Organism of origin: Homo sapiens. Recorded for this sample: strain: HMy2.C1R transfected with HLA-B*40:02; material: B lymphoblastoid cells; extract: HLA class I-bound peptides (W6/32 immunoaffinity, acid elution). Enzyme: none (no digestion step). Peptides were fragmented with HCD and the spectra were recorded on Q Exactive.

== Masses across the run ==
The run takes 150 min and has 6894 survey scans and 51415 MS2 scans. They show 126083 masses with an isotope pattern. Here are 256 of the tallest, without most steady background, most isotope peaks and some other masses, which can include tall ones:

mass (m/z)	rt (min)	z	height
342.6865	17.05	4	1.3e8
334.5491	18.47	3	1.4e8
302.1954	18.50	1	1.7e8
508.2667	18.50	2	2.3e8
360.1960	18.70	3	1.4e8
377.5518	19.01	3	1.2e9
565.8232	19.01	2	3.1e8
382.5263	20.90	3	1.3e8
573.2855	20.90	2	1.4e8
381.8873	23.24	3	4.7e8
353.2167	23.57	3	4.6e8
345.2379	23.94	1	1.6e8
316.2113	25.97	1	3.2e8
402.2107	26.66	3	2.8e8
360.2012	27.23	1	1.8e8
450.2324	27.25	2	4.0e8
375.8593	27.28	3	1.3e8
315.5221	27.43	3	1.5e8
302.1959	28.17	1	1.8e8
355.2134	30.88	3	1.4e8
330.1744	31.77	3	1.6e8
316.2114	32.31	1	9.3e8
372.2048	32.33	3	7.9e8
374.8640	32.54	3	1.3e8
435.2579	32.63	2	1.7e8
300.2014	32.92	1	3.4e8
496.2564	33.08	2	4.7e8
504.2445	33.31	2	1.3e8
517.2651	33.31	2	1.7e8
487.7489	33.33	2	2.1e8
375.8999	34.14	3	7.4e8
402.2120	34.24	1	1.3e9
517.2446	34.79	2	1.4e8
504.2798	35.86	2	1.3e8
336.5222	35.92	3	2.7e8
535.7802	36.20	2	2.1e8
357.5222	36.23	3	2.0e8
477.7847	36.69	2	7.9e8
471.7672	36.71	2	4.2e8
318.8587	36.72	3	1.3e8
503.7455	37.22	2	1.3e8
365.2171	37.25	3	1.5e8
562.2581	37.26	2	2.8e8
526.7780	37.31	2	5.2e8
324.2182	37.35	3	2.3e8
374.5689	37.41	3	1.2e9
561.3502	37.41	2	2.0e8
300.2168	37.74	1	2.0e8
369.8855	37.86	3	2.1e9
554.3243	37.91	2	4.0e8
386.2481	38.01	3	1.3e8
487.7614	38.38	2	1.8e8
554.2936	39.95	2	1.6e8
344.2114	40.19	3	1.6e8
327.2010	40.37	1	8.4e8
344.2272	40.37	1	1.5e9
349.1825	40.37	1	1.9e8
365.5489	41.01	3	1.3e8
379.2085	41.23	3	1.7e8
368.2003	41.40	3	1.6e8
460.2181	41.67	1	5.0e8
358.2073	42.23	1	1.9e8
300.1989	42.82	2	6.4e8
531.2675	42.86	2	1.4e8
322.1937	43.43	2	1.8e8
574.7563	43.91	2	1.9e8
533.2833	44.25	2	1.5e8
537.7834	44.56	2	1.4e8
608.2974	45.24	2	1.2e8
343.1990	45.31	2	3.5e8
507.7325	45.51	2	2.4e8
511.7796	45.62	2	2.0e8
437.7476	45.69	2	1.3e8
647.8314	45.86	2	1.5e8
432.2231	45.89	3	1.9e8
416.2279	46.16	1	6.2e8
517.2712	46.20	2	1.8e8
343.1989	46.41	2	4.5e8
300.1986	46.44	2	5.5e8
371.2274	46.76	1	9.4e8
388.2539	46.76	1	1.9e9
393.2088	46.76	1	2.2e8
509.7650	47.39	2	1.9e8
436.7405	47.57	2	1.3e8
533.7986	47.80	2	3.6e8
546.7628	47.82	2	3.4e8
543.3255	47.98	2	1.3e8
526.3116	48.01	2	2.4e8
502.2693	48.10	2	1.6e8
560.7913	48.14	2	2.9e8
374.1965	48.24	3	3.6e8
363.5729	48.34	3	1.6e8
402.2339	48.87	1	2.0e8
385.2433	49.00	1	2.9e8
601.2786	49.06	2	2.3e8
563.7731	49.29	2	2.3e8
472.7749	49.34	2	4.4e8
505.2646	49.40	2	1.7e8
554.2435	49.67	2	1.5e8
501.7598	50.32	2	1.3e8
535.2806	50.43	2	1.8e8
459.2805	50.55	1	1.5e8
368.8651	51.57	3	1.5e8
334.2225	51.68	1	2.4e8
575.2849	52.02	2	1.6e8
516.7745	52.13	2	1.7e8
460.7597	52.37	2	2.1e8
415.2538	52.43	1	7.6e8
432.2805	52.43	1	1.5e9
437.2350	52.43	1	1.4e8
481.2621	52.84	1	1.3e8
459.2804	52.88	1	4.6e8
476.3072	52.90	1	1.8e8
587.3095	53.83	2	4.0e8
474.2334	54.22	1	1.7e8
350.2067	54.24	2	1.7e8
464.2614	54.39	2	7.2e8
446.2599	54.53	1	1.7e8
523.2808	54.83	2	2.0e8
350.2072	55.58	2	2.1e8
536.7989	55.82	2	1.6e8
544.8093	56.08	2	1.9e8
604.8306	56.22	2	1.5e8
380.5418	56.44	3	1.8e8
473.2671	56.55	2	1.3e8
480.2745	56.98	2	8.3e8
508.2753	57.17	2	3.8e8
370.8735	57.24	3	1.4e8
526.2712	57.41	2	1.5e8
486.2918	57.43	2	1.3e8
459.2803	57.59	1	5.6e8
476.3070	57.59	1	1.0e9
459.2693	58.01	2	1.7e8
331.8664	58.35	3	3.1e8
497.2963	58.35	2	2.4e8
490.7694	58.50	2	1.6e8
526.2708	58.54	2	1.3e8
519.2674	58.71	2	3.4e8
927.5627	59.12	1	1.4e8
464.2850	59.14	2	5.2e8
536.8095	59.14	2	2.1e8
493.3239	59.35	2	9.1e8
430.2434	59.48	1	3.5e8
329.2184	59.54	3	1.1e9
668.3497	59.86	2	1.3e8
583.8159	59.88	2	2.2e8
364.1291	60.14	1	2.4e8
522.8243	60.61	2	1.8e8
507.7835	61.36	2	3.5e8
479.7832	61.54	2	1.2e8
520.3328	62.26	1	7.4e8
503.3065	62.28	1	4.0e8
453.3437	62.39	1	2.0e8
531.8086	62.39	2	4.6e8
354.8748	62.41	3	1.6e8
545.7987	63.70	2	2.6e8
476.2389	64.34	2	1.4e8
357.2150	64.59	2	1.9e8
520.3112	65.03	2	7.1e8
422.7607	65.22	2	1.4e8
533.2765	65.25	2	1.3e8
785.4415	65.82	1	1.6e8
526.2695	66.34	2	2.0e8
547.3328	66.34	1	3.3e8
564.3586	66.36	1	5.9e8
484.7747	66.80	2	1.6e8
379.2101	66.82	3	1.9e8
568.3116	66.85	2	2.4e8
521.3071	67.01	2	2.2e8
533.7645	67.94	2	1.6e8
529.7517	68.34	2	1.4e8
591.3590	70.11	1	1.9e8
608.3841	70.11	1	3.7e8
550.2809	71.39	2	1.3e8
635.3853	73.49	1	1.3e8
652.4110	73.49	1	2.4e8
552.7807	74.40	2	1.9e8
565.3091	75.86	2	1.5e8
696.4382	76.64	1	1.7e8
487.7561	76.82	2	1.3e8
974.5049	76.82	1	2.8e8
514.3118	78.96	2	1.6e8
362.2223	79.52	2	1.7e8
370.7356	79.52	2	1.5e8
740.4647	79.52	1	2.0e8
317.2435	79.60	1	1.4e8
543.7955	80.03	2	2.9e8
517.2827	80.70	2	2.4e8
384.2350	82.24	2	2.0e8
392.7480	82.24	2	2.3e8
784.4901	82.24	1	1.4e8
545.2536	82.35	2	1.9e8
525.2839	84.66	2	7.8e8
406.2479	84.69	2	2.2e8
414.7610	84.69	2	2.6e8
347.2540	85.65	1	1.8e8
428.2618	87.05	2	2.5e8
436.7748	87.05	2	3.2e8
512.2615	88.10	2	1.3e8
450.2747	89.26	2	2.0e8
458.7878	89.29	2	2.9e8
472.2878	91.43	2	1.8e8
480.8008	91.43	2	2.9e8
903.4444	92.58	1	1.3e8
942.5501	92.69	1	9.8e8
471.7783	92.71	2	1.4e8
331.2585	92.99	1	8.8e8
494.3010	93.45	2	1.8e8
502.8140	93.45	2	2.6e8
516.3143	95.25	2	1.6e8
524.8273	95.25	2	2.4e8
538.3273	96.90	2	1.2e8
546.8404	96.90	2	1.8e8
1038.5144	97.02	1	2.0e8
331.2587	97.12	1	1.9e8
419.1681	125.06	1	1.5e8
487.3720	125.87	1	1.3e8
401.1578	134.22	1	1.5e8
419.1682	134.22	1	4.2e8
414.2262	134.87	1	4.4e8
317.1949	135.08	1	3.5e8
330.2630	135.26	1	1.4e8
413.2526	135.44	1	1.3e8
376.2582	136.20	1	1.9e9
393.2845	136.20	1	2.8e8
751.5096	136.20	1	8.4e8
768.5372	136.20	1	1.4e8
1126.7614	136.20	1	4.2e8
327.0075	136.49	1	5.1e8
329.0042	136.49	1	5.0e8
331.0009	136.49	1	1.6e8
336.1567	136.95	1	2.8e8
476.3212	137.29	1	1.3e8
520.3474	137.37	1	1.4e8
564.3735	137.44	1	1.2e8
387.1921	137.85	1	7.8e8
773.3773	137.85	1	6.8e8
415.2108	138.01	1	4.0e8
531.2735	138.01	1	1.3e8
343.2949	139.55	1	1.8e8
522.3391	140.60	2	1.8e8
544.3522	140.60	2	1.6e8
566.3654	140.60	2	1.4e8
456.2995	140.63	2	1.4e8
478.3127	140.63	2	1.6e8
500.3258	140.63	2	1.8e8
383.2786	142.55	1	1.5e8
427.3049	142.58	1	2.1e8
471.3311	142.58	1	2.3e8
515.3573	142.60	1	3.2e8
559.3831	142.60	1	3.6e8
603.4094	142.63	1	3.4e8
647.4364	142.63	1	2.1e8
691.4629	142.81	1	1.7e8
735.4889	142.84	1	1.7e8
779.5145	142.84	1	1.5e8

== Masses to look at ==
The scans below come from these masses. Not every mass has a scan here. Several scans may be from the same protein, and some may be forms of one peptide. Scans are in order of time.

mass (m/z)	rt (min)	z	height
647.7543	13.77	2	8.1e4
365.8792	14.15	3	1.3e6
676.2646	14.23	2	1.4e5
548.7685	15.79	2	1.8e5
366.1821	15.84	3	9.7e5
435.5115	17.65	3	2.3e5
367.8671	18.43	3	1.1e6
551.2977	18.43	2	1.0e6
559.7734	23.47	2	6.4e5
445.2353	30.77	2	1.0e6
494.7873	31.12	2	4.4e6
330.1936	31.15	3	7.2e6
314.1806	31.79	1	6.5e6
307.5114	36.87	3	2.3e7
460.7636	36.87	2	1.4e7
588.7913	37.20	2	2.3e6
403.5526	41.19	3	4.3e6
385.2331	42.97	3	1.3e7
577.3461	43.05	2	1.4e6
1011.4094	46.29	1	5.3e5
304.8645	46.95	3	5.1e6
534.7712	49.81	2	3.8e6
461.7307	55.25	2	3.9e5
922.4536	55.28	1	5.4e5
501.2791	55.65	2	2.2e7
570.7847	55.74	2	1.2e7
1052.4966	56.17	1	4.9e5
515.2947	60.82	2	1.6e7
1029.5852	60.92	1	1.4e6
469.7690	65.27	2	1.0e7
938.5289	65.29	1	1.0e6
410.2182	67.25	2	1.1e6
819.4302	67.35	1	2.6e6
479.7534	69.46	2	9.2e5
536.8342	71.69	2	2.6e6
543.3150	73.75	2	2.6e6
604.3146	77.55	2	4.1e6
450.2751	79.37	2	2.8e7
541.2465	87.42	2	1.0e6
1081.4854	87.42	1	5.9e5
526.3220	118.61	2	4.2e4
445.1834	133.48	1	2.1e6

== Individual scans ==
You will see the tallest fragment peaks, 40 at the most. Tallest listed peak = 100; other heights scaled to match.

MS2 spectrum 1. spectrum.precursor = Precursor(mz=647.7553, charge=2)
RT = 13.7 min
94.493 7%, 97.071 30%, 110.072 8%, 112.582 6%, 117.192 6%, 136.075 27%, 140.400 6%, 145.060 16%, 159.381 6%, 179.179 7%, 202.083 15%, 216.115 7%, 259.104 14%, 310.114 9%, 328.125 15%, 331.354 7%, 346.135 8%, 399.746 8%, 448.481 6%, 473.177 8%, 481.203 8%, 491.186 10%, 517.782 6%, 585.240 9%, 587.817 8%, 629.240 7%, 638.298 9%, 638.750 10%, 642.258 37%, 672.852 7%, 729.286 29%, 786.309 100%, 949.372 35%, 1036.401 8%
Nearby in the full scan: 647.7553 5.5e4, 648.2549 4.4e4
Proposed peptides:
  SGGGSYGSGGGGGGHGS - 0.99
Source protein: Keratin, type II cytoskeletal 1 (KRT1, P04264) (or a close relative), a common contaminant
Explained peaks: 585.24 [y8], 642.26 [y9], 729.29 [y10], 786.31 [y11], 949.37 [y12], 1036.40 [y13], 145.06 [b2], 202.08 [b3], 259.10 [b4], 346.14 [b5], 328.13 [b5-H2O], 491.19 [b6-H2O], 638.75 [parent-H2O²⁺], 110.07 [imm(H)], 136.08 [imm(Y)]

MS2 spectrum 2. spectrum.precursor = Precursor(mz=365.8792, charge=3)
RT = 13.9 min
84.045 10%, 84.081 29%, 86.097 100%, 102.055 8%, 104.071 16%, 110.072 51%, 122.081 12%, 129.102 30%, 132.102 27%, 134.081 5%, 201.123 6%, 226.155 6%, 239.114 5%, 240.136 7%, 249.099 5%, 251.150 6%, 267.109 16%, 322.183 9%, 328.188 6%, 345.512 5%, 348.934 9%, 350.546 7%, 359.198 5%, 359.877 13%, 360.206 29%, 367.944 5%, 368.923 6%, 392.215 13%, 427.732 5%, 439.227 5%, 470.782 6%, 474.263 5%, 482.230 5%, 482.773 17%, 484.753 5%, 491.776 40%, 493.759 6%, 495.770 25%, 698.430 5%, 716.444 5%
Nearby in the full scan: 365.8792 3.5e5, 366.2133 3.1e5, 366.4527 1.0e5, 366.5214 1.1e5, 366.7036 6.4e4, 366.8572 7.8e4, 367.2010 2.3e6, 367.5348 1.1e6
Proposed peptides:
  HEKTSRPKL - 0.75
Source protein: Serine/threonine-protein kinase WNK1 (WNK1, Q9H4A3), if the peptide is right
Explained peaks: 132.10 [y1], 267.11 [b2], 482.77 [b8²⁺], 470.78 [y8-H2O²⁺], 249.10 [b2-H2O], 474.26 [b8-NH3²⁺], 239.11 [a2], 359.88 [parent-H2O³⁺], 360.21 [parent-NH3³⁺], 226.16 [int PK], 84.05 [imm(E-H2O)], 84.08 [imm(K-NH3)], 86.10 [imm(L/I)], 102.06 [imm(E)], 110.07 [imm(H)]

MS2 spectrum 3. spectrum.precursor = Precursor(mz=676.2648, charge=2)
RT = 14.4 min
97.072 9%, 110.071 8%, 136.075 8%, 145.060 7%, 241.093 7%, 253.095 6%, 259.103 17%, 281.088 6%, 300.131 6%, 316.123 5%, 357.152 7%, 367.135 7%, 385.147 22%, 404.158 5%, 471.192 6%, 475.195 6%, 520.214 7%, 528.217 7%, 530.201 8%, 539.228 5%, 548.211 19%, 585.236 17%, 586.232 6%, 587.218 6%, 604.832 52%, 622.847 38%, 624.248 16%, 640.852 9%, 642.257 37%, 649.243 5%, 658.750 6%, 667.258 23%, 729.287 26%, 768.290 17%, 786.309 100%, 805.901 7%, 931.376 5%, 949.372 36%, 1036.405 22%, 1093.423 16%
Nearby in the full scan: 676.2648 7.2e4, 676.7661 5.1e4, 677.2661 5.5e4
Compared with scan 1, this peptide measures about 57.02 Da heavier. The peaks in common include scan 1's y8, y9, y10, y11, y12 and y13. Shifted by that mass: scan 1's b3 to 259.10 (b4 here), b4 to 316.12 (b5 here).
Proposed peptides:
  GSGGGSYGSGGGGGGHGS - 0.99
Source protein: Keratin, type II cytoskeletal 1 (KRT1, P04264) (or a close relative), a common contaminant
Explained peaks: 300.13 [y3], 357.15 [y4], 471.19 [y6], 528.22 [y7], 585.24 [y8], 642.26 [y9], 729.29 [y10], 786.31 [y11], 949.37 [y12], 475.20 [y12²⁺], 1036.41 [y13], 1093.42 [y14], 145.06 [b2], 259.10 [b4], 316.12 [b5], 624.25 [y9-H2O], 768.29 [y11-H2O], 931.38 [y12-H2O], 241.09 [b4-H2O], 385.15 [b6-H2O], 548.21 [b7-H2O], 586.23 [b16-H2O²⁺], 667.26 [parent-H2O²⁺], 110.07 [imm(H)], 136.08 [imm(Y)]

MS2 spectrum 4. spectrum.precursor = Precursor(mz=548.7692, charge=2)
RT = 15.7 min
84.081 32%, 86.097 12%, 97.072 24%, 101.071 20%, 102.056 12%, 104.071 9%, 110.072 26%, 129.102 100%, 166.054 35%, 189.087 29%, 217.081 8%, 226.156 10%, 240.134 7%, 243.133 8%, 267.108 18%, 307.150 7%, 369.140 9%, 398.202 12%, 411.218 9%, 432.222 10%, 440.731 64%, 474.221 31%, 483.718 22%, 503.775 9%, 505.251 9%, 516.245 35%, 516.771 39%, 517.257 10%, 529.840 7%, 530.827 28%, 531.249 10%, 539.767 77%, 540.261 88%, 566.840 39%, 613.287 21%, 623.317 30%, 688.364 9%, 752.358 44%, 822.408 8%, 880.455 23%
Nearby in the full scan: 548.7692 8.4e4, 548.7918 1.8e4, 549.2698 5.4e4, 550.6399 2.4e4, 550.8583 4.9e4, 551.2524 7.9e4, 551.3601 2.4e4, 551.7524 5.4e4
Proposed peptides:
  SEKETRSIM[Oxidation] - 0.99
Source protein: Phosphorylase b kinase gamma catalytic chain, liver/testis isoform (PHKG2, P15735)
Explained peaks: 166.05 [y1], 623.32 [y5], 752.36 [y6], 880.46 [y7], 440.73 [y7²⁺], 505.25 [y8²⁺], 217.08 [b2], 474.22 [b4], 688.36 [y6-CH4SO], 432.22 [y7-NH3²⁺], 189.09 [a2], 516.77 [parent-CH4SO²⁺], 539.77 [parent-H2O²⁺], 540.26 [parent-NH3²⁺], 84.08 [imm(K-NH3)], 86.10 [imm(L/I)], 102.06 [imm(E)]

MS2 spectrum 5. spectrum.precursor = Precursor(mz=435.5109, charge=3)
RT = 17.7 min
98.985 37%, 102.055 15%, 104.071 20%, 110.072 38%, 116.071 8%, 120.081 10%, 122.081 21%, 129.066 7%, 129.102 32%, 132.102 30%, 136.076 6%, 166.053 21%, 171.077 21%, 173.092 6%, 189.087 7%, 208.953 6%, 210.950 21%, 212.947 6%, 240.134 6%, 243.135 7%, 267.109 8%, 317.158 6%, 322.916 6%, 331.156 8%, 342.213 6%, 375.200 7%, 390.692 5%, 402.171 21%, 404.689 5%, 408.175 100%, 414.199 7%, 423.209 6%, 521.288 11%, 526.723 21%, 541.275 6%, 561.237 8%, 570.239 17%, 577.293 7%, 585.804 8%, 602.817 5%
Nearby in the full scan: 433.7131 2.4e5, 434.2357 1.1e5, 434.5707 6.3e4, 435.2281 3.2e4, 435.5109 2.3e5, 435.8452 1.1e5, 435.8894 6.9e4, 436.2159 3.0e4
Proposed peptides:
  HEKEHFEDSM[Oxidation] - 0.99
Source protein: Centrosomal protein POC5 (POC5, Q8NA72)
Explained peaks: 166.05 [y1], 267.11 [b2], 331.16 [b5²⁺], 404.69 [b6²⁺], 526.72 [b8²⁺], 570.24 [b9²⁺], 189.09 [y2-CH4SO], 561.24 [b9-H2O²⁺], 102.06 [imm(E)], 110.07 [imm(H)], 120.08 [imm(F)]

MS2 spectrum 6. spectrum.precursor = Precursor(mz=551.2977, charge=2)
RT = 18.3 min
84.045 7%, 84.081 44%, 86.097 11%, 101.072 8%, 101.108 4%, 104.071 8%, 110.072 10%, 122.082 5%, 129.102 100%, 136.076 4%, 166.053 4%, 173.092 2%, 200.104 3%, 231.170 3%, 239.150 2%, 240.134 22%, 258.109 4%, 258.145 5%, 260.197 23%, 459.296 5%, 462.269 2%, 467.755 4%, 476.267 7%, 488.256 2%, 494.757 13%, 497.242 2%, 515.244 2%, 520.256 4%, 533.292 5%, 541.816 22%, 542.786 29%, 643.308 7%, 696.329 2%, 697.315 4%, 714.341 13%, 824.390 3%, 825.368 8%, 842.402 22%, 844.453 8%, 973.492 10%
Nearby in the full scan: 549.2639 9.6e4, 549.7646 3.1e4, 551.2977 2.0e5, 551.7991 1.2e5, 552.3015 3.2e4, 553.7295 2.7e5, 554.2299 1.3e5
Proposed peptides:
  KEQEQAQKL - 0.99
Source protein: SCY1-like protein 2 (SCYL2, Q6P3W7)
Explained peaks: 260.20 [y2], 459.30 [y4], 844.45 [y7], 973.49 [y8], 258.15 [b2], 515.24 [b4], 643.31 [b5], 714.34 [b6], 842.40 [b7], 240.13 [b2-H2O], 497.24 [b4-H2O], 696.33 [b6-H2O], 697.32 [b6-NH3], 824.39 [b7-H2O], 825.37 [b7-NH3], 101.11 [a1], 542.79 [parent-NH3²⁺], 200.10 [int QA], 258.11 [int EQ], 84.05 [imm(E-H2O)], 84.08 [imm(K-NH3)], 86.10 [imm(L/I)], 101.07 [imm(Q)]

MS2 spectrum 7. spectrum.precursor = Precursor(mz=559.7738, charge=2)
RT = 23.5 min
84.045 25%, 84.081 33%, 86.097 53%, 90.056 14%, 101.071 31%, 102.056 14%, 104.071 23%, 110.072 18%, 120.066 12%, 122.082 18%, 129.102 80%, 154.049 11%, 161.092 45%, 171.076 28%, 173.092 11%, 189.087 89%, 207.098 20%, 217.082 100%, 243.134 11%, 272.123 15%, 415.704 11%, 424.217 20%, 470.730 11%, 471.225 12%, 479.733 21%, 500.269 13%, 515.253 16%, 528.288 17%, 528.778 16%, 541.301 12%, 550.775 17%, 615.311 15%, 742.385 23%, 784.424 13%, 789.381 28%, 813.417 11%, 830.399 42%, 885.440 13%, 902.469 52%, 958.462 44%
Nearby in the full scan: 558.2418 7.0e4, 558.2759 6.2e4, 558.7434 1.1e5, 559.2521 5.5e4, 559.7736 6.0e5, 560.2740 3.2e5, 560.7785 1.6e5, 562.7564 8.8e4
Proposed peptides:
  SELERSQQAA - 0.99
Source protein: Centromere protein F (CENPF, P49454)
Explained peaks: 90.06 [y1], 161.09 [y2], 789.38 [y7], 902.47 [y8], 217.08 [b2], 615.31 [b5], 830.40 [b7], 415.70 [b7²⁺], 958.46 [b8], 479.73 [b8²⁺], 515.25 [b9²⁺], 272.12 [y3-NH3], 885.44 [y8-NH3], 470.73 [b8-H2O²⁺], 471.23 [b8-NH3²⁺], 189.09 [a2], 550.78 [parent-H2O²⁺], 243.13 [int EL], 84.05 [imm(E-H2O)], 86.10 [imm(L/I)], 101.07 [imm(Q)], 102.06 [imm(E)]

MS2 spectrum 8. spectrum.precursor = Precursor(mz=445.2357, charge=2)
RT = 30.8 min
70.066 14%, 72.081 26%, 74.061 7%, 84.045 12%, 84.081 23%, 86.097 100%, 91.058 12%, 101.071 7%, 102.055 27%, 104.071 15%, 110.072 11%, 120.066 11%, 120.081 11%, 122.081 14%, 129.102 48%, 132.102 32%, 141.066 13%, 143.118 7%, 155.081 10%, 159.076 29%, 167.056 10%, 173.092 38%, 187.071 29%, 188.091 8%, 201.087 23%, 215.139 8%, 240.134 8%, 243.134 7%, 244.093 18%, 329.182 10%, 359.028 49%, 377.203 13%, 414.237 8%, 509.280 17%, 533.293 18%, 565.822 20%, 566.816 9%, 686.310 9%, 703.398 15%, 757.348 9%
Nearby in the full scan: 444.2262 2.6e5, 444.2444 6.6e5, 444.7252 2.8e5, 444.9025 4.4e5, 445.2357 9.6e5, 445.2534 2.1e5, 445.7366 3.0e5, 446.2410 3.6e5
Proposed peptides:
  GEGLGVKET - 0.85
Source protein: Dynactin subunit 2 (DCTN2, Q13561)
Explained peaks: 120.07 [y1], 377.20 [y3], 533.29 [y5], 703.40 [y7], 187.07 [b2], 244.09 [b3], 102.06 [y1-H2O], 159.08 [a2], 414.24 [int GVKE], 72.08 [imm(V)], 74.06 [imm(T)], 84.05 [imm(E-H2O)], 84.08 [imm(K-NH3)], 86.10 [imm(L/I)]

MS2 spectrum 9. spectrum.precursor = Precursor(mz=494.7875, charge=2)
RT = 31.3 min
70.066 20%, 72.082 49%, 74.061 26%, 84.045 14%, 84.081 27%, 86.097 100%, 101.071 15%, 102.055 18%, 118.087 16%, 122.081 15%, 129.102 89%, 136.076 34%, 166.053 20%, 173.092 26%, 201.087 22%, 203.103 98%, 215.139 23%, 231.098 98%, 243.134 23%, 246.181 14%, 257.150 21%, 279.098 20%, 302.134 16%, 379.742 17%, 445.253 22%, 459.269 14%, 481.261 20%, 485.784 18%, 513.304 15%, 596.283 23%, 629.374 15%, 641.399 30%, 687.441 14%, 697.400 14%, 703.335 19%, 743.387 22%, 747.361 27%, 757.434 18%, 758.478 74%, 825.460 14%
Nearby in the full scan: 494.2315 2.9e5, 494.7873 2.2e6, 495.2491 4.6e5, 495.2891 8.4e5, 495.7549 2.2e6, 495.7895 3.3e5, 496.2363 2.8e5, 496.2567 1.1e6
Proposed peptides:
  TEAEKIAKV - 0.99
Source protein: A-kinase anchor protein 11 (AKAP11, Q9UKA4)
Explained peaks: 118.09 [y1], 246.18 [y2], 687.44 [y6], 758.48 [y7], 379.74 [y7²⁺], 231.10 [b2], 302.13 [b3], 743.39 [b7], 74.06 [a1], 203.10 [a2], 485.78 [parent-H2O²⁺], 173.09 [int EA-CO], 201.09 [int EA], 72.08 [imm(V)], 84.05 [imm(E-H2O)], 84.08 [imm(K-NH3)], 86.10 [imm(L/I)], 102.06 [imm(E)]

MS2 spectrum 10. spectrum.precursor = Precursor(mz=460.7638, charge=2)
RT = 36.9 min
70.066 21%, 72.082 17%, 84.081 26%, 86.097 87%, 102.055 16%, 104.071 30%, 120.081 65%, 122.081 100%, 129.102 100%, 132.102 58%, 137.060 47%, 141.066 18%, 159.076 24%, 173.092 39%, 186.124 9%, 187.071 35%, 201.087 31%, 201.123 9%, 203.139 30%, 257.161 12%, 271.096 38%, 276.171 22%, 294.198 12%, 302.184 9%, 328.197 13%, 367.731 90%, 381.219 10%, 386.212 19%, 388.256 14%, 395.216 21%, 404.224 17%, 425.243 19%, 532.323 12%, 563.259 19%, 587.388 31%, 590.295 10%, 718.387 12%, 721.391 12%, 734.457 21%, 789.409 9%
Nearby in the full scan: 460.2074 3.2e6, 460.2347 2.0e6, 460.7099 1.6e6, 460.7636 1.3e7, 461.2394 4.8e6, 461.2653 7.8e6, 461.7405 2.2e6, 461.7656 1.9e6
Proposed peptides:
  ADFKAGKAL - 0.99
Source protein: Zinc finger CCCH domain-containing protein 15 (ZC3H15, Q8WU90)
Explained peaks: 132.10 [y1], 203.14 [y2], 388.26 [y4], 587.39 [y6], 294.20 [y6²⁺], 734.46 [y7], 367.73 [y7²⁺], 425.24 [y8²⁺], 187.07 [b2], 590.30 [b6], 718.39 [b7], 395.22 [b8²⁺], 386.21 [b8-H2O²⁺], 159.08 [a2], 186.12 [int GK], 257.16 [int KAG], 276.17 [int FK], 328.20 [int AGKA], 84.08 [imm(K-NH3)], 86.10 [imm(L/I)], 120.08 [imm(F)]

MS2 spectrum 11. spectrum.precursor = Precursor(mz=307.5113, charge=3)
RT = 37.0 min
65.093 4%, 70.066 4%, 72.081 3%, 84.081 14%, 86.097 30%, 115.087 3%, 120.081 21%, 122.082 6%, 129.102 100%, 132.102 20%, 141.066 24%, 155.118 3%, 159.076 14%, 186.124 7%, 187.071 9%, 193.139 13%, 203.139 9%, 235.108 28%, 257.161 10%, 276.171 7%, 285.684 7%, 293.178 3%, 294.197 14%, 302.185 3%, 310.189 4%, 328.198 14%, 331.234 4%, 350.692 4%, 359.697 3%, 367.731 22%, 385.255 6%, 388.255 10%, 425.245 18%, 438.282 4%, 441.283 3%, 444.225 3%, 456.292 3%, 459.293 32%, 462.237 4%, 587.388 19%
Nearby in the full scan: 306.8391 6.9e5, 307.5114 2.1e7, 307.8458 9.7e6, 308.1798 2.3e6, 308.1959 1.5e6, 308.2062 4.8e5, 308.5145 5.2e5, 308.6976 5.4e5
Same neutral mass as scan 10, in a different charge state and at about the same time. Shared peaks include that scan's b2, y1, y2, y4, y6, y6²⁺, y7²⁺ and y8²⁺.
Proposed peptides:
  ADFKAGKAL - 0.99
Source protein: Zinc finger CCCH domain-containing protein 15 (ZC3H15, Q8WU90)
Explained peaks: 132.10 [y1], 203.14 [y2], 331.23 [y3], 388.26 [y4], 459.29 [y5], 587.39 [y6], 294.20 [y6²⁺], 367.73 [y7²⁺], 425.25 [y8²⁺], 187.07 [b2], 462.24 [b4], 359.70 [b7²⁺], 285.68 [y6-NH3²⁺], 444.23 [b4-H2O], 350.69 [b7-H2O²⁺], 159.08 [a2], 186.12 [int GK], 257.16 [int KAG], 276.17 [int FK], 328.20 [int AGKA], 385.26 [int KAGK], 84.08 [imm(K-NH3)], 86.10 [imm(L/I)], 120.08 [imm(F)]

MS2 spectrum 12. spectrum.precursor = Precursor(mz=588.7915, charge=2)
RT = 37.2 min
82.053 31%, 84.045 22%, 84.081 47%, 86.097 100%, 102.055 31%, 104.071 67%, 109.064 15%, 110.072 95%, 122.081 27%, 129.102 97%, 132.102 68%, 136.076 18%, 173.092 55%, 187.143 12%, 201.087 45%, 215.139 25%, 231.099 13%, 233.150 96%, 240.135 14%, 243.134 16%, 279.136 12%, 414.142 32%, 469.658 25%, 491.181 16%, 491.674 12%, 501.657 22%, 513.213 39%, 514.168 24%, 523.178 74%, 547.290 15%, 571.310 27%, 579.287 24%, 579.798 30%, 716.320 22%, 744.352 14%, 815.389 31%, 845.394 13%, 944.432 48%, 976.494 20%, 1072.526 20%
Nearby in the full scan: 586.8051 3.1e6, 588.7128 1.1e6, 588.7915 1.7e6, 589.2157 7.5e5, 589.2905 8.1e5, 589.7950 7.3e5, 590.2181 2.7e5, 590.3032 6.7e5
Proposed peptides:
  AENSKGEVETL - 0.99
Source protein: Centromere protein F (CENPF, P49454)
Explained peaks: 132.10 [y1], 233.15 [y2], 976.49 [y9], 201.09 [b2], 716.32 [b7], 815.39 [b8], 944.43 [b9], 215.14 [y2-H2O], 173.09 [a2], 84.05 [imm(E-H2O)], 84.08 [imm(K-NH3)], 86.10 [imm(L/I)], 102.06 [imm(E)]

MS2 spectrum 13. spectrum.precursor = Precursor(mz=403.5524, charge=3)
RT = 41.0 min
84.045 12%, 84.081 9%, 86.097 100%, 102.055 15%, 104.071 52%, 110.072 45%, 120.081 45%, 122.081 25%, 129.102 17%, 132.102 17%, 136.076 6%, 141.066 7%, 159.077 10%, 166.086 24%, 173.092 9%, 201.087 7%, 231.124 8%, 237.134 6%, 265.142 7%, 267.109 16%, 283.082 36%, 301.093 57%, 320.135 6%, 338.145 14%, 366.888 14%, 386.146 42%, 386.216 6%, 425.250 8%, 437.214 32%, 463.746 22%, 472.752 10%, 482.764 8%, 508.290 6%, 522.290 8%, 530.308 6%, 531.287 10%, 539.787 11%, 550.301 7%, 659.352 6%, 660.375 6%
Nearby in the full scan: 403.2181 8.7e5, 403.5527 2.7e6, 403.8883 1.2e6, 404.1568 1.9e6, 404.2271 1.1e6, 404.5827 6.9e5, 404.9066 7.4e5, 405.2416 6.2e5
Proposed peptides:
  HEAVIEKHVF - 0.99
Source protein: Ankyrin repeat domain-containing protein 27 (ANKRD27, Q96NW4)
Explained peaks: 166.09 [y1], 530.31 [y4], 659.35 [y5], 267.11 [b2], 338.15 [b3], 437.21 [b4], 550.30 [b5], 472.75 [b8²⁺], 522.29 [b9²⁺], 320.14 [b3-H2O], 463.75 [b8-H2O²⁺], 173.09 [int EA-CO], 201.09 [int EA], 237.13 [int HV], 508.29 [int IEKH], 84.05 [imm(E-H2O)], 84.08 [imm(K-NH3)], 86.10 [imm(L/I)], 102.06 [imm(E)], 110.07 [imm(H)], 120.08 [imm(F)]

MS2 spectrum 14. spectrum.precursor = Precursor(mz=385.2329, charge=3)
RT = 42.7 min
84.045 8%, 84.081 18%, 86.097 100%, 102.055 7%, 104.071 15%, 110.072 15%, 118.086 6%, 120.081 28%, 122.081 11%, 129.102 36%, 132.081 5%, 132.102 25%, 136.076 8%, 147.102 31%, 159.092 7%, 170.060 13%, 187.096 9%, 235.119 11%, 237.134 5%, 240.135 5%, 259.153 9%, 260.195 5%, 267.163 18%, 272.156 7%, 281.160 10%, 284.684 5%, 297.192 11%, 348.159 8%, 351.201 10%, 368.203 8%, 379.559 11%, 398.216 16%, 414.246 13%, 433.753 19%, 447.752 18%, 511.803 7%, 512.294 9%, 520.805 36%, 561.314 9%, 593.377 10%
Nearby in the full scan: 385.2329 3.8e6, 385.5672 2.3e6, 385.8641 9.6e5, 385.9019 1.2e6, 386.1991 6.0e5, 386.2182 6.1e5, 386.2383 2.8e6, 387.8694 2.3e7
Proposed peptides:
  REKFPHVKL - 0.99
Source protein: CDK5 and ABL1 enzyme substrate 2 (CABLES2, Q9BTV7)
Explained peaks: 132.10 [y1], 260.20 [y2], 593.38 [y5], 297.19 [y5²⁺], 414.25 [b3], 561.31 [b4], 281.16 [b4²⁺], 398.22 [b6²⁺], 447.75 [b7²⁺], 511.80 [b8²⁺], 272.16 [b4-H2O²⁺], 379.56 [parent-NH3³⁺], 235.12 [int PH], 237.13 [int HV], 84.05 [imm(E-H2O)], 84.08 [imm(K-NH3)], 86.10 [imm(L/I)], 102.06 [imm(E)], 110.07 [imm(H)], 120.08 [imm(F)]

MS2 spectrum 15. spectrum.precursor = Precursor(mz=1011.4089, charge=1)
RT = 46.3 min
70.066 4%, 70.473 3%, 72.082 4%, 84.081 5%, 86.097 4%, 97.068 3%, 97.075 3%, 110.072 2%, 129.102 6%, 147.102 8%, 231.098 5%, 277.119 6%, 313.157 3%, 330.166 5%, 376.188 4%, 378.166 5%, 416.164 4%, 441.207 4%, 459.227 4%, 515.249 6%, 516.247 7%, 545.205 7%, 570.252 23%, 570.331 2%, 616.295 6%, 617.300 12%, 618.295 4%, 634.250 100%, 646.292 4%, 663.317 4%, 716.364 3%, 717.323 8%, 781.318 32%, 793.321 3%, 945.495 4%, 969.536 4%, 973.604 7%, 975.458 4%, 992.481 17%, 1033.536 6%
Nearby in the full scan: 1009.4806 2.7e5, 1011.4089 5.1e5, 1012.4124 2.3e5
Proposed peptides:
  TEFPGGGM[Oxidation]EA - 0.90
Source protein: Zinc finger protein 143 (ZNF143, P52747)
Explained peaks: 634.25 [y7], 781.32 [y8], 231.10 [b2], 378.17 [b3], 793.32 [b8], 570.25 [y7-CH4SO], 717.32 [y8-CH4SO], 277.12 [int EF], 545.21 [int PGGGM[Oxidation]E], 70.07 [imm(P)]

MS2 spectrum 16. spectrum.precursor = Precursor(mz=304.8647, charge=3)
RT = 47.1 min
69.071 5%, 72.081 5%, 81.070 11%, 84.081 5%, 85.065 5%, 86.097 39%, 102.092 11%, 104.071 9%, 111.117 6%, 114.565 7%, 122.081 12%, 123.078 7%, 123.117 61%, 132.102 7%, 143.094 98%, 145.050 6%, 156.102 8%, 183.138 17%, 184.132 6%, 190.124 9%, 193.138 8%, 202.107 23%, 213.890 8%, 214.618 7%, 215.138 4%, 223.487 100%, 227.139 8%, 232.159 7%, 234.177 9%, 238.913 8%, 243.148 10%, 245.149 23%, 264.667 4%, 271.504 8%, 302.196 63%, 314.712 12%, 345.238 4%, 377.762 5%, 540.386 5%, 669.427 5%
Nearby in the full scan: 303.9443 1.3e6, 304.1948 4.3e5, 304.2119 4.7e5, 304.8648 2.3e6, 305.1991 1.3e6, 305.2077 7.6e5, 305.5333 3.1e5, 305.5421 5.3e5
Proposed peptides: unidentified

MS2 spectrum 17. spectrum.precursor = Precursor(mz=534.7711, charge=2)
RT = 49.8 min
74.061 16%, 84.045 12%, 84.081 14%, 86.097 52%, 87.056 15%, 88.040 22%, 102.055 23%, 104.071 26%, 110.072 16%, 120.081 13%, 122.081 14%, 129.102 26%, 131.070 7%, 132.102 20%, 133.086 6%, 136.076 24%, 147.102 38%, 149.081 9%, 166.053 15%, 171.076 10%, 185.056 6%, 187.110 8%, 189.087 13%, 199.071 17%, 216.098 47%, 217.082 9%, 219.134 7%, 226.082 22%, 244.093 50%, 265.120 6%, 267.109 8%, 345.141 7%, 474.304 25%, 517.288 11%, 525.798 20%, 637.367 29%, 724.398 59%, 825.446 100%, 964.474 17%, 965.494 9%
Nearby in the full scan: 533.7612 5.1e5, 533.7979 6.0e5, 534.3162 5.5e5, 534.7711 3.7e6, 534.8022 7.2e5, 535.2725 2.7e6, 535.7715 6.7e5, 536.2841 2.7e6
Proposed peptides:
  NETSYSRVL - 0.99
Source protein: DDB1- and CUL4-associated factor 12 (DCAF12, Q5T6F0)
Explained peaks: 132.10 [y1], 474.30 [y4], 637.37 [y5], 724.40 [y6], 825.45 [y7], 244.09 [b2], 345.14 [b3], 226.08 [b2-H2O], 87.06 [a1], 216.10 [a2], 171.08 [int TS-H2O], 189.09 [int TS], 74.06 [imm(T)], 84.05 [imm(E-H2O)], 86.10 [imm(L/I)], 102.06 [imm(E)], 136.08 [imm(Y)]

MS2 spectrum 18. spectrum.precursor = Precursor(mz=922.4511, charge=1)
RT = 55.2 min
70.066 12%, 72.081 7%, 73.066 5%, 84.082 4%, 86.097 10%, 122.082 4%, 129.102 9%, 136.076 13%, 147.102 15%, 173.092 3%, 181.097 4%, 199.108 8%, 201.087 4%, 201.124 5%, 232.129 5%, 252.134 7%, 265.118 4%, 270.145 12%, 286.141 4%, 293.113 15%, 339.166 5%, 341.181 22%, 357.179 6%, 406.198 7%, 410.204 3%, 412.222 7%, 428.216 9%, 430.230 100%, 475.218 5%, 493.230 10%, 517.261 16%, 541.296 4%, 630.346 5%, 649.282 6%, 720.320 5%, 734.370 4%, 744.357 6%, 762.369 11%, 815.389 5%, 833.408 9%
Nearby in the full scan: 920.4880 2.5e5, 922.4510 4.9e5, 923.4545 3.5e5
Proposed peptides:
  YELSPTAAA - 0.99
Source protein: Proteasome subunit beta type-2 (PSMB2, P49721)
Explained peaks: 232.13 [y3], 430.23 [y5], 517.26 [y6], 630.35 [y7], 293.11 [b2], 406.20 [b3], 493.23 [b4], 762.37 [b7], 833.41 [b8], 412.22 [y5-H2O], 475.22 [b4-H2O], 744.36 [b7-H2O], 815.39 [b8-H2O], 265.12 [a2], 734.37 [a7], 173.09 [int TA], 181.10 [int PT-H2O], 199.11 [int PT], 201.12 [int LS], 252.13 [int PTA-H2O], 270.15 [int PTA], 286.14 [int SPT], 341.18 [int PTAA], 357.18 [int SPTA], 70.07 [imm(P)], 86.10 [imm(L/I)], 136.08 [imm(Y)]

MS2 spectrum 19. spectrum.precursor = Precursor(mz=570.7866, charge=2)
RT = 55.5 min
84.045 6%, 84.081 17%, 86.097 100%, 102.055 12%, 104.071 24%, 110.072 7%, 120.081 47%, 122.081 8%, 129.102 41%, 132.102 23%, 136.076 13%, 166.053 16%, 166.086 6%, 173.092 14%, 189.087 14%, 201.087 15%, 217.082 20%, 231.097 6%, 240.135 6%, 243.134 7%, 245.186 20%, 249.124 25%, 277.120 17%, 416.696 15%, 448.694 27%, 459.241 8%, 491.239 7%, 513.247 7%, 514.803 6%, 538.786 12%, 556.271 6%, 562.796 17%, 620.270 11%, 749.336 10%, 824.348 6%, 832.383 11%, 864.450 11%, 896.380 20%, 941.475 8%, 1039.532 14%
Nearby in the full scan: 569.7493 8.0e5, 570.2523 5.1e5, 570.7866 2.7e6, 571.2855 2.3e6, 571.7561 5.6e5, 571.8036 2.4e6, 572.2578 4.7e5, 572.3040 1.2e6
Proposed peptides:
  FEKTNEM[Oxidation]LL - 0.99
Source protein: KxDL motif-containing protein 1 (KXD1, Q9BQD3)
Explained peaks: 132.10 [y1], 245.19 [y2], 864.45 [y7], 277.12 [b2], 896.38 [b7], 448.69 [b7²⁺], 832.38 [b7-CH4SO], 249.12 [a2], 538.79 [parent-CH4SO²⁺], 84.05 [imm(E-H2O)], 84.08 [imm(K-NH3)], 86.10 [imm(L/I)], 102.06 [imm(E)], 120.08 [imm(F)]

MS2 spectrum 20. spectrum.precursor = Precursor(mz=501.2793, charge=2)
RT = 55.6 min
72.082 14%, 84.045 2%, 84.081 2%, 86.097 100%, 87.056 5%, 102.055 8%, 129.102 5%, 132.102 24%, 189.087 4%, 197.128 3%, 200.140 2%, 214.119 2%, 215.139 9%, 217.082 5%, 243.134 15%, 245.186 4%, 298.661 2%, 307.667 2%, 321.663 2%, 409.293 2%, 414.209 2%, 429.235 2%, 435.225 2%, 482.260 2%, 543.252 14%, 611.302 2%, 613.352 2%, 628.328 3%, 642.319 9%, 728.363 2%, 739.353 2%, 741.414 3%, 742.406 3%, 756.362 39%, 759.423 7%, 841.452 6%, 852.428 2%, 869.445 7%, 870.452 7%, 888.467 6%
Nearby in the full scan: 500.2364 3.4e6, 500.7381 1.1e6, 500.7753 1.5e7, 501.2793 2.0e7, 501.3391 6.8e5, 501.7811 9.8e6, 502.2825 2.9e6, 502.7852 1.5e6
Proposed peptides:
  LEQEKLEL - 0.70
  LEEKLQEL - 0.15
Explained peaks, assuming the first: 132.10 [y1], 759.42 [y6], 888.47 [y7], 243.13 [b2], 628.33 [b5], 741.41 [b6], 870.45 [b7], 613.35 [y5-H2O], 611.30 [b5-NH3], 215.14 [a2], 84.05 [imm(E-H2O)], 84.08 [imm(K-NH3)], 86.10 [imm(L/I)], 102.06 [imm(E)]

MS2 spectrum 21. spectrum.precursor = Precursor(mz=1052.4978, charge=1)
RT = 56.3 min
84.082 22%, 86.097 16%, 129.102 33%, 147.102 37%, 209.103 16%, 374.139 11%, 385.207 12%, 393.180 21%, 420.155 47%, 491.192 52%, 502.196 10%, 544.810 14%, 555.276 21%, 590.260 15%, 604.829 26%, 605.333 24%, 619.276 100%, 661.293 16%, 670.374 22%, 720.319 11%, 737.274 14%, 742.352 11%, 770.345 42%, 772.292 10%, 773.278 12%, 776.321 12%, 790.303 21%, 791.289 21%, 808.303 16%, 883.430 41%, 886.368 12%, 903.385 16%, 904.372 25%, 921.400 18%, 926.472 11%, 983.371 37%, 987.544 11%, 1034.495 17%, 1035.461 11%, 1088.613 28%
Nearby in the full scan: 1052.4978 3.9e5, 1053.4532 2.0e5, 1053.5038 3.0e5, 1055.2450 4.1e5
Proposed peptides:
  SEM[Oxidation]TGNTALL - 0.85
Source protein: A-kinase anchor protein 1, mitochondrial (AKAP1, Q92667)
Explained peaks: 737.27 [b7], 808.30 [b8], 921.40 [b9], 790.30 [b8-H2O], 791.29 [b8-NH3], 903.39 [b9-H2O], 904.37 [b9-NH3], 1034.50 [parent-H2O], 1035.46 [parent-NH3], 86.10 [imm(L/I)]

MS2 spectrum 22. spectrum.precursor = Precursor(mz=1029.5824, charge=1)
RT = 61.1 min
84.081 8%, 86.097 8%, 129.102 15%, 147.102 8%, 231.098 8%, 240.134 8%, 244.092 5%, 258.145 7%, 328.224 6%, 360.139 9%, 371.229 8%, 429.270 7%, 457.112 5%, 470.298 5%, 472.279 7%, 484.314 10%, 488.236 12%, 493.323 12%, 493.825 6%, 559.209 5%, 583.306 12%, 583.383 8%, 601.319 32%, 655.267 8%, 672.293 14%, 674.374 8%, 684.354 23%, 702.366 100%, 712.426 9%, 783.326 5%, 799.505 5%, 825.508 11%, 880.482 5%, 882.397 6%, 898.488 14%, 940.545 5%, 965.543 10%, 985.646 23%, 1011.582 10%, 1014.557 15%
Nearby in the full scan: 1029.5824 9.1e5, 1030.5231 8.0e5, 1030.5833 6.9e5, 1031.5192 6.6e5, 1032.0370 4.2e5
Proposed peptides:
  TEEKLTPVL - 0.99
Source protein: Dynactin subunit 2 (DCTN2, Q13561)
Explained peaks: 328.22 [y3], 429.27 [y4], 231.10 [b2], 360.14 [b3], 488.24 [b4], 601.32 [b5], 702.37 [b6], 898.49 [b8], 583.31 [b5-H2O], 684.35 [b6-H2O], 880.48 [b8-H2O], 674.37 [a6], 240.13 [int EK-H2O], 258.15 [int EK], 371.23 [int EKL], 472.28 [int EKLT], 84.08 [imm(K-NH3)], 86.10 [imm(L/I)]

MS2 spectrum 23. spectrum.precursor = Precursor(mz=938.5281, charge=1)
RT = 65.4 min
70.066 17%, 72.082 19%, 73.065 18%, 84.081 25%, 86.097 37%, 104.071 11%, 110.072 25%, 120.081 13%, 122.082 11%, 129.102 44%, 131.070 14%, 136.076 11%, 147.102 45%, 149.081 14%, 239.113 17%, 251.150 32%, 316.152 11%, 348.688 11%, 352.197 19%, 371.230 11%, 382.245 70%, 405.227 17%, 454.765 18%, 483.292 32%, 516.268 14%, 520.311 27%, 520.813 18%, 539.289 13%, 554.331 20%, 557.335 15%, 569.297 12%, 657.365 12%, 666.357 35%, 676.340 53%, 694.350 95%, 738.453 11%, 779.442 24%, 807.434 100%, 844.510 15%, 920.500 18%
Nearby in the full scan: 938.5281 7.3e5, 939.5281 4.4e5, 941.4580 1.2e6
Proposed peptides:
  AEALATHIL - 0.99
Source protein: A-kinase anchor protein 11 (AKAP11, Q9UKA4)
Explained peaks: 382.25 [y3], 483.29 [y4], 554.33 [y5], 738.45 [y7], 694.35 [b7], 807.43 [b8], 676.34 [b7-H2O], 666.36 [a7], 779.44 [a8], 239.11 [int TH], 251.15 [int HI], 352.20 [int THI], 86.10 [imm(L/I)], 110.07 [imm(H)]

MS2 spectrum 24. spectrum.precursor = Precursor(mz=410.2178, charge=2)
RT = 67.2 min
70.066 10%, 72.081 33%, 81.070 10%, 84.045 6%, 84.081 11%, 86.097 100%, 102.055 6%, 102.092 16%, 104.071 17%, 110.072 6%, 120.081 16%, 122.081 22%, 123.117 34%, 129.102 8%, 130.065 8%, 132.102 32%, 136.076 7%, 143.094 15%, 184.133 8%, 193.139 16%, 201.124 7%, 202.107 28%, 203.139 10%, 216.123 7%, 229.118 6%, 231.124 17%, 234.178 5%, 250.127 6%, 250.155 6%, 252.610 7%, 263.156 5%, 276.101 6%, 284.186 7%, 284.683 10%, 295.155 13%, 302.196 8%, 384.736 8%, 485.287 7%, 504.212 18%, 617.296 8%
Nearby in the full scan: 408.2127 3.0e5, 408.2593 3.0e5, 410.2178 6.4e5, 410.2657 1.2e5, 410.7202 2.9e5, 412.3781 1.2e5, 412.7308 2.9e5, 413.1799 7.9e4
Proposed peptides:
  VEAGM[Oxidation]IAL - 0.98
Source protein: 26S proteasome regulatory subunit 6A (PSMC3, P17980)
Explained peaks: 132.10 [y1], 203.14 [y2], 229.12 [b2], 504.21 [b5], 617.30 [b6], 201.12 [a2], 276.10 [int AGM[Oxidation]], 72.08 [imm(V)], 84.05 [imm(E-H2O)], 86.10 [imm(L/I)], 102.06 [imm(E)]

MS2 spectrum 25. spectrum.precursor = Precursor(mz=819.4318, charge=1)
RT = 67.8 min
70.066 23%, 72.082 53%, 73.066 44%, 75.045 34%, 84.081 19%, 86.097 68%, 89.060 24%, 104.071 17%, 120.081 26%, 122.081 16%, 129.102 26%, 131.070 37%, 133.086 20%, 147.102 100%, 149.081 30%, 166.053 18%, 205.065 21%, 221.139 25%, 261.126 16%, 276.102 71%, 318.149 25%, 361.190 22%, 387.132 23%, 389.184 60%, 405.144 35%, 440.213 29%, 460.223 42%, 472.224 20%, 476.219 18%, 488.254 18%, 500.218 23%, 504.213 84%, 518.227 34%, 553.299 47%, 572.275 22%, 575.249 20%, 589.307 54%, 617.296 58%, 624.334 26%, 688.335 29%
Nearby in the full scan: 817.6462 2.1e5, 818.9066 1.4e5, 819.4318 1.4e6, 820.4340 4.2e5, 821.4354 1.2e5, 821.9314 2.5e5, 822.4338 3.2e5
Proposed peptides:
  VEAGM[Oxidation]IAL - 0.90
  TMVGEGIL - 0.05
Source protein: 26S proteasome regulatory subunit 6A (PSMC3, P17980)
Explained peaks, assuming the first: 504.21 [b5], 617.30 [b6], 688.34 [b7], 440.21 [b5-CH4SO], 553.30 [b6-CH4SO], 624.33 [b7-CH4SO], 476.22 [a5], 276.10 [int AGM[Oxidation]], 318.15 [int GM[Oxidation]I], 389.18 [int AGM[Oxidation]I], 405.14 [int EAGM[Oxidation]], 72.08 [imm(V)], 86.10 [imm(L/I)]

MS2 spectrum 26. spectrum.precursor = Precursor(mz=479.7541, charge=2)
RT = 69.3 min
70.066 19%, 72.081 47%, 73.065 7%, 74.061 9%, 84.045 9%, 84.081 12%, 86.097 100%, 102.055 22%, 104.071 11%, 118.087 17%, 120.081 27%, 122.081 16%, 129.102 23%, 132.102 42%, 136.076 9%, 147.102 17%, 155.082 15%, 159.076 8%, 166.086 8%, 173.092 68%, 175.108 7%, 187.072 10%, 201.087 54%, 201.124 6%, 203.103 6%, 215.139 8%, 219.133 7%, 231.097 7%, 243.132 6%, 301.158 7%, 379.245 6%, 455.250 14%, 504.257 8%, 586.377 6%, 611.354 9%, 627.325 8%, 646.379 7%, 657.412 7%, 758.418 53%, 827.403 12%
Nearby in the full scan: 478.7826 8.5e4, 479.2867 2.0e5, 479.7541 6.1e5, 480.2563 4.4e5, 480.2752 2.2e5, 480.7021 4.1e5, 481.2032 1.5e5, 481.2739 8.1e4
Proposed peptides:
  AEFRPPEL - 0.99
Source protein: Mediator of RNA polymerase II transcription subunit 13-like (MED13L, Q71F56)
Explained peaks: 132.10 [y1], 455.25 [y4], 611.35 [y5], 758.42 [y6], 201.09 [b2], 504.26 [b4], 301.16 [b5²⁺], 827.40 [b7], 243.13 [y2-H2O], 173.09 [a2], 70.07 [imm(P)], 84.05 [imm(E-H2O)], 86.10 [imm(L/I)], 102.06 [imm(E)], 120.08 [imm(F)]

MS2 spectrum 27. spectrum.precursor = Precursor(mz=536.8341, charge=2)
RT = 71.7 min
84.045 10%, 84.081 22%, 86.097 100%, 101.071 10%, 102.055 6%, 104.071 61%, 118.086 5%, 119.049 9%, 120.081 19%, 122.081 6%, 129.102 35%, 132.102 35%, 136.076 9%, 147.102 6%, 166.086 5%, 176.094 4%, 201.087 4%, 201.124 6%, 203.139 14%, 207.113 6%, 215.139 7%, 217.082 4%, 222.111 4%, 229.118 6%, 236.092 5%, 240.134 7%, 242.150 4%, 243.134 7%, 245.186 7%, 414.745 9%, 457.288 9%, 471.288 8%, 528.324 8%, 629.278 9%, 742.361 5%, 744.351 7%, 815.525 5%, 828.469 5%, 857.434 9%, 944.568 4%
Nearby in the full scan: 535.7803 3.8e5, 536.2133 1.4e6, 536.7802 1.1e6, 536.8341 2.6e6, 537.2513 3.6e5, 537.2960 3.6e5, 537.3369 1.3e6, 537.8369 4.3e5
Proposed peptides:
  KETLKIDIL - 0.99
Source protein: Gamma-interferon-inducible protein 16 (IFI16, Q16666)
Explained peaks: 132.10 [y1], 245.19 [y2], 815.53 [y7], 944.57 [y8], 414.75 [b7²⁺], 471.29 [b8²⁺], 240.13 [b2-H2O], 528.32 [parent-NH3²⁺], 84.05 [imm(E-H2O)], 84.08 [imm(K-NH3)], 86.10 [imm(L/I)], 102.06 [imm(E)]

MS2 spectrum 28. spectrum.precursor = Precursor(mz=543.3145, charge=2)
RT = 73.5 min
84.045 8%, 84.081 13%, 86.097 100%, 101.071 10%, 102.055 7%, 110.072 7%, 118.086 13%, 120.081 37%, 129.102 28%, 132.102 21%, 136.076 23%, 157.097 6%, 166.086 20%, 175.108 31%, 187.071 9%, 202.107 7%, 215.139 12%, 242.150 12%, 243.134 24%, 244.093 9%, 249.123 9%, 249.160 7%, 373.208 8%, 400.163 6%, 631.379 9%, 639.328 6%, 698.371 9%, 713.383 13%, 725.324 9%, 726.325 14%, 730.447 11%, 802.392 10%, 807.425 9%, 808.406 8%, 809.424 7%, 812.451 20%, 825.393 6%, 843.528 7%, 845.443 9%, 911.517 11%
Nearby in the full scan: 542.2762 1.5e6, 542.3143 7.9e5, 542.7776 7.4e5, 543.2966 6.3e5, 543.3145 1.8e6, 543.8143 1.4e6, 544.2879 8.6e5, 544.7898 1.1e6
Proposed peptides:
  KELNIDVVGV - 0.90
Source protein: Ornithine decarboxylase (ODC1, P11926)
Explained peaks: 118.09 [y1], 175.11 [y2], 713.38 [b6], 812.45 [b7], 911.52 [b8], 157.10 [y2-H2O], 698.37 [y7-NH3], 84.05 [imm(E-H2O)], 84.08 [imm(K-NH3)], 86.10 [imm(L/I)], 102.06 [imm(E)]

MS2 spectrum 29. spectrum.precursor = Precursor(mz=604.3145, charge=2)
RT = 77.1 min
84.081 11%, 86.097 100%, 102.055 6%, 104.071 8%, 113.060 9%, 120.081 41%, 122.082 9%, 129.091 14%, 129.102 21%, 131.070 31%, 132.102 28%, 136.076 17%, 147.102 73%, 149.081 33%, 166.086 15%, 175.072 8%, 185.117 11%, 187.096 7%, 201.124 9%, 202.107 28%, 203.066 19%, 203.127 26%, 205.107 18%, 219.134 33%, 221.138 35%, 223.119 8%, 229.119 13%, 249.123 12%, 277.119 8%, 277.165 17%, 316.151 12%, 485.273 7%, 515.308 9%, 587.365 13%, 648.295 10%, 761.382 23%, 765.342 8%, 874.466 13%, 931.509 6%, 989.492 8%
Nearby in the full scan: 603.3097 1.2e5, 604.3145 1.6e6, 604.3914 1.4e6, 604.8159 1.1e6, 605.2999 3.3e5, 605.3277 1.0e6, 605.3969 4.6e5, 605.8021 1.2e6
Proposed peptides:
  FEKDQIIDSL - 0.99
Source protein: SCY1-like protein 2 (SCYL2, Q6P3W7)
Explained peaks: 132.10 [y1], 219.13 [y2], 931.51 [y8], 277.12 [b2], 648.30 [b5], 761.38 [b6], 874.47 [b7], 989.49 [b8], 201.12 [y2-H2O], 316.15 [y3-H2O], 249.12 [a2], 485.27 [int KDQI], 84.08 [imm(K-NH3)], 86.10 [imm(L/I)], 102.06 [imm(E)], 120.08 [imm(F)]

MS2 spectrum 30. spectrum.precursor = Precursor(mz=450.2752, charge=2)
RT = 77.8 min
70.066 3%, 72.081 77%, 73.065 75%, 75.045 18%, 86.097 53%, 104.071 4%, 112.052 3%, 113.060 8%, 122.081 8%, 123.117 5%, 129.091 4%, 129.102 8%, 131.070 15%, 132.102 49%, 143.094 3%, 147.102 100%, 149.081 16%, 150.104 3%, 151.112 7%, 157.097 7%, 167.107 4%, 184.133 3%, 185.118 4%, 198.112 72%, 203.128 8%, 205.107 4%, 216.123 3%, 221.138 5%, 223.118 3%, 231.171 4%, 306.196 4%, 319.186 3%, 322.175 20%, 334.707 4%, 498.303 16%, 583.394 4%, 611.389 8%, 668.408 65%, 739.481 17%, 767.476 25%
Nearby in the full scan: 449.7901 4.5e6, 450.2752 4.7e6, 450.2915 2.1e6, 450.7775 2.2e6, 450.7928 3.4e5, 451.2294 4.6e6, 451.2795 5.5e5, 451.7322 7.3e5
Proposed peptides: unknown

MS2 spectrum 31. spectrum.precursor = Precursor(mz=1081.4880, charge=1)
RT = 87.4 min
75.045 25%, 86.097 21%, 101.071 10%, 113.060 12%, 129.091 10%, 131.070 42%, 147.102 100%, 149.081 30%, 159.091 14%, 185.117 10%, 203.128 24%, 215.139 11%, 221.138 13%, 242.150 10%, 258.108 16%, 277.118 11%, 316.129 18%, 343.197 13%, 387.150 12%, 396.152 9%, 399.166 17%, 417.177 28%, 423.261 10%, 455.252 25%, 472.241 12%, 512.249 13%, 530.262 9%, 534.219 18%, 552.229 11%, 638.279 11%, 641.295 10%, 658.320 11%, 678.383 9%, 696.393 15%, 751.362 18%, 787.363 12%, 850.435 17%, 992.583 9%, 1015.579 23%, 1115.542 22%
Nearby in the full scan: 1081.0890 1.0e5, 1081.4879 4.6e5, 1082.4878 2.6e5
Proposed peptides:
  WETLQEEF - 0.99
Source protein: Dynamin-like GTPase OPA1, mitochondrial (OPA1, O60313)
Explained peaks: 552.23 [y4], 316.13 [b2], 417.18 [b3], 530.26 [b4], 658.32 [b5], 787.36 [b6], 277.12 [y2-H2O], 534.22 [y4-H2O], 512.25 [b4-H2O], 641.30 [b5-NH3], 343.20 [int TLQ], 387.15 [int QEE], 472.24 [int ETLQ], 86.10 [imm(L/I)], 101.07 [imm(Q)], 159.09 [imm(W)]

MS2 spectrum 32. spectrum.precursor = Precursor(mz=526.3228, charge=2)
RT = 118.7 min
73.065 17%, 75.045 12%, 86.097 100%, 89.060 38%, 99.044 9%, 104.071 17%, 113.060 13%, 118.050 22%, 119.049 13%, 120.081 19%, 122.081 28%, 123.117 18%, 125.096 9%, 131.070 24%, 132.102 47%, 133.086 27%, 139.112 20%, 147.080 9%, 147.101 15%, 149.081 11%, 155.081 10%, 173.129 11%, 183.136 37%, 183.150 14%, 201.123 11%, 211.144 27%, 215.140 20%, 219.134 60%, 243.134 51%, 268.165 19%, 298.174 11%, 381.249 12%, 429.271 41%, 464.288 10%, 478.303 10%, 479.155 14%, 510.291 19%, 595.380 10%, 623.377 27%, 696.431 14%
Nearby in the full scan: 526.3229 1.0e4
Proposed peptides:
  LELPGLPLSL - 0.99
Source protein: Serine/threonine-protein kinase WNK1 (WNK1, Q9H4A3)
Explained peaks: 132.10 [y1], 219.13 [y2], 429.27 [y4], 696.43 [y7], 243.13 [b2], 510.29 [b5], 623.38 [b6], 201.12 [y2-H2O], 215.14 [a2], 595.38 [a6], 155.08 [int PG], 183.15 [int LP-CO], 211.14 [int LP], 268.17 [int LPG], 298.17 [int PLS], 381.25 [int LPGL], 478.30 [int PGLPL], 86.10 [imm(L/I)]

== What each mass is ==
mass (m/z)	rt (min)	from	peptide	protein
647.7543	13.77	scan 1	SGGGSYGSGGGGGGHGS	KRT1 (or a close relative), a contaminant
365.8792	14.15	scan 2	HEKTSRPKL (uncertain)	WNK1, if the peptide is right
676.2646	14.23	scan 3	GSGGGSYGSGGGGGGHGS	KRT1 (or a close relative), a contaminant
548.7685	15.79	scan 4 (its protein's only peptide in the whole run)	SEKETRSIM[Oxidation]	PHKG2 (rests on one peptide)
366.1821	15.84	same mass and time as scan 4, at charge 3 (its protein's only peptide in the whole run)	SEKETRSIM[Oxidation]	PHKG2 (rests on one peptide)
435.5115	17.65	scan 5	HEKEHFEDSM[Oxidation]	POC5
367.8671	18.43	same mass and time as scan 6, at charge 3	KEQEQAQKL	SCYL2
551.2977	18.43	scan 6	KEQEQAQKL	SCYL2
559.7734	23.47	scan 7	SELERSQQAA	CENPF
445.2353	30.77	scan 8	GEGLGVKET	DCTN2
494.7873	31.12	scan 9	TEAEKIAKV	AKAP11
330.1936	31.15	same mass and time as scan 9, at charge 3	TEAEKIAKV	AKAP11
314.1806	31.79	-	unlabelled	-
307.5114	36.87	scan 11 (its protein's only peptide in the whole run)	ADFKAGKAL	ZC3H15 (rests on one peptide)
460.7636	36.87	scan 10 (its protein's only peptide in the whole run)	ADFKAGKAL	ZC3H15 (rests on one peptide)
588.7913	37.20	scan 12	AENSKGEVETL	CENPF
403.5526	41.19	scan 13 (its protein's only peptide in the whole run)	HEAVIEKHVF	ANKRD27 (rests on one peptide)
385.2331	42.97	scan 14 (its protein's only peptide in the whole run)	REKFPHVKL	CABLES2 (rests on one peptide)
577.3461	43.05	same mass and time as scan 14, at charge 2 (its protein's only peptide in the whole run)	REKFPHVKL	CABLES2 (rests on one peptide)
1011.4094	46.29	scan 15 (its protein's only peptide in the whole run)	TEFPGGGM[Oxidation]EA	ZNF143 (rests on one peptide)
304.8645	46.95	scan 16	unlabelled	-
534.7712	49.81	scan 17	NETSYSRVL	DCAF12
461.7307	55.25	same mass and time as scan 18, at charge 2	YELSPTAAA	PSMB2
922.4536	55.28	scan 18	YELSPTAAA	PSMB2
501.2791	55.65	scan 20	LEQEKLEL (uncertain)	-
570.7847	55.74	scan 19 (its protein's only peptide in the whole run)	FEKTNEM[Oxidation]LL	KXD1 (rests on one peptide)
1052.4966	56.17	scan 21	SEM[Oxidation]TGNTALL	AKAP1
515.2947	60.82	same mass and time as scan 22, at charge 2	TEEKLTPVL	DCTN2
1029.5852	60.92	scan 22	TEEKLTPVL	DCTN2
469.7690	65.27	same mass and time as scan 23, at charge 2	AEALATHIL	AKAP11
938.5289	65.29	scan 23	AEALATHIL	AKAP11
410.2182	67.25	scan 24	VEAGM[Oxidation]IAL	PSMC3
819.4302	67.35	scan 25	VEAGM[Oxidation]IAL	PSMC3
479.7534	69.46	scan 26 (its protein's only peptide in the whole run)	AEFRPPEL	MED13L (rests on one peptide)
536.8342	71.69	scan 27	KETLKIDIL	IFI16
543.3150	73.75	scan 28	KELNIDVVGV	ODC1
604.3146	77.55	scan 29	FEKDQIIDSL	SCYL2
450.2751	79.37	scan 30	unlabelled	-
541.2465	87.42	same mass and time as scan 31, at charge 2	WETLQEEF	OPA1
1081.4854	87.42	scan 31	WETLQEEF	OPA1
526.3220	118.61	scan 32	LELPGLPLSL	WNK1
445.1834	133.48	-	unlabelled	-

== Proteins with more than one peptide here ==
- Scans 1 and 3: 2 peptides of Keratin, type II cytoskeletal 1 (KRT1, P04264), a common contaminant. These scans cover residues 560-577 of its 644 residues.
- Scans 6 and 29: 2 peptides of SCY1-like protein 2 (SCYL2, Q6P3W7). These scans cover residues 77-86 and 688-696 of its 929 residues.
- Scans 7 and 12: 2 peptides of Centromere protein F (CENPF, P49454). These scans cover residues 123-132 and 2359-2369 of its 3114 residues.
- Scans 8 and 22: 2 peptides of Dynactin subunit 2 (DCTN2, Q13561). These scans cover residues 90-98 and 129-137 of its 401 residues.
- Scans 9 and 23: 2 peptides of A-kinase anchor protein 11 (AKAP11, Q9UKA4). These scans cover residues 1199-1207 and 1269-1277 of its 1901 residues.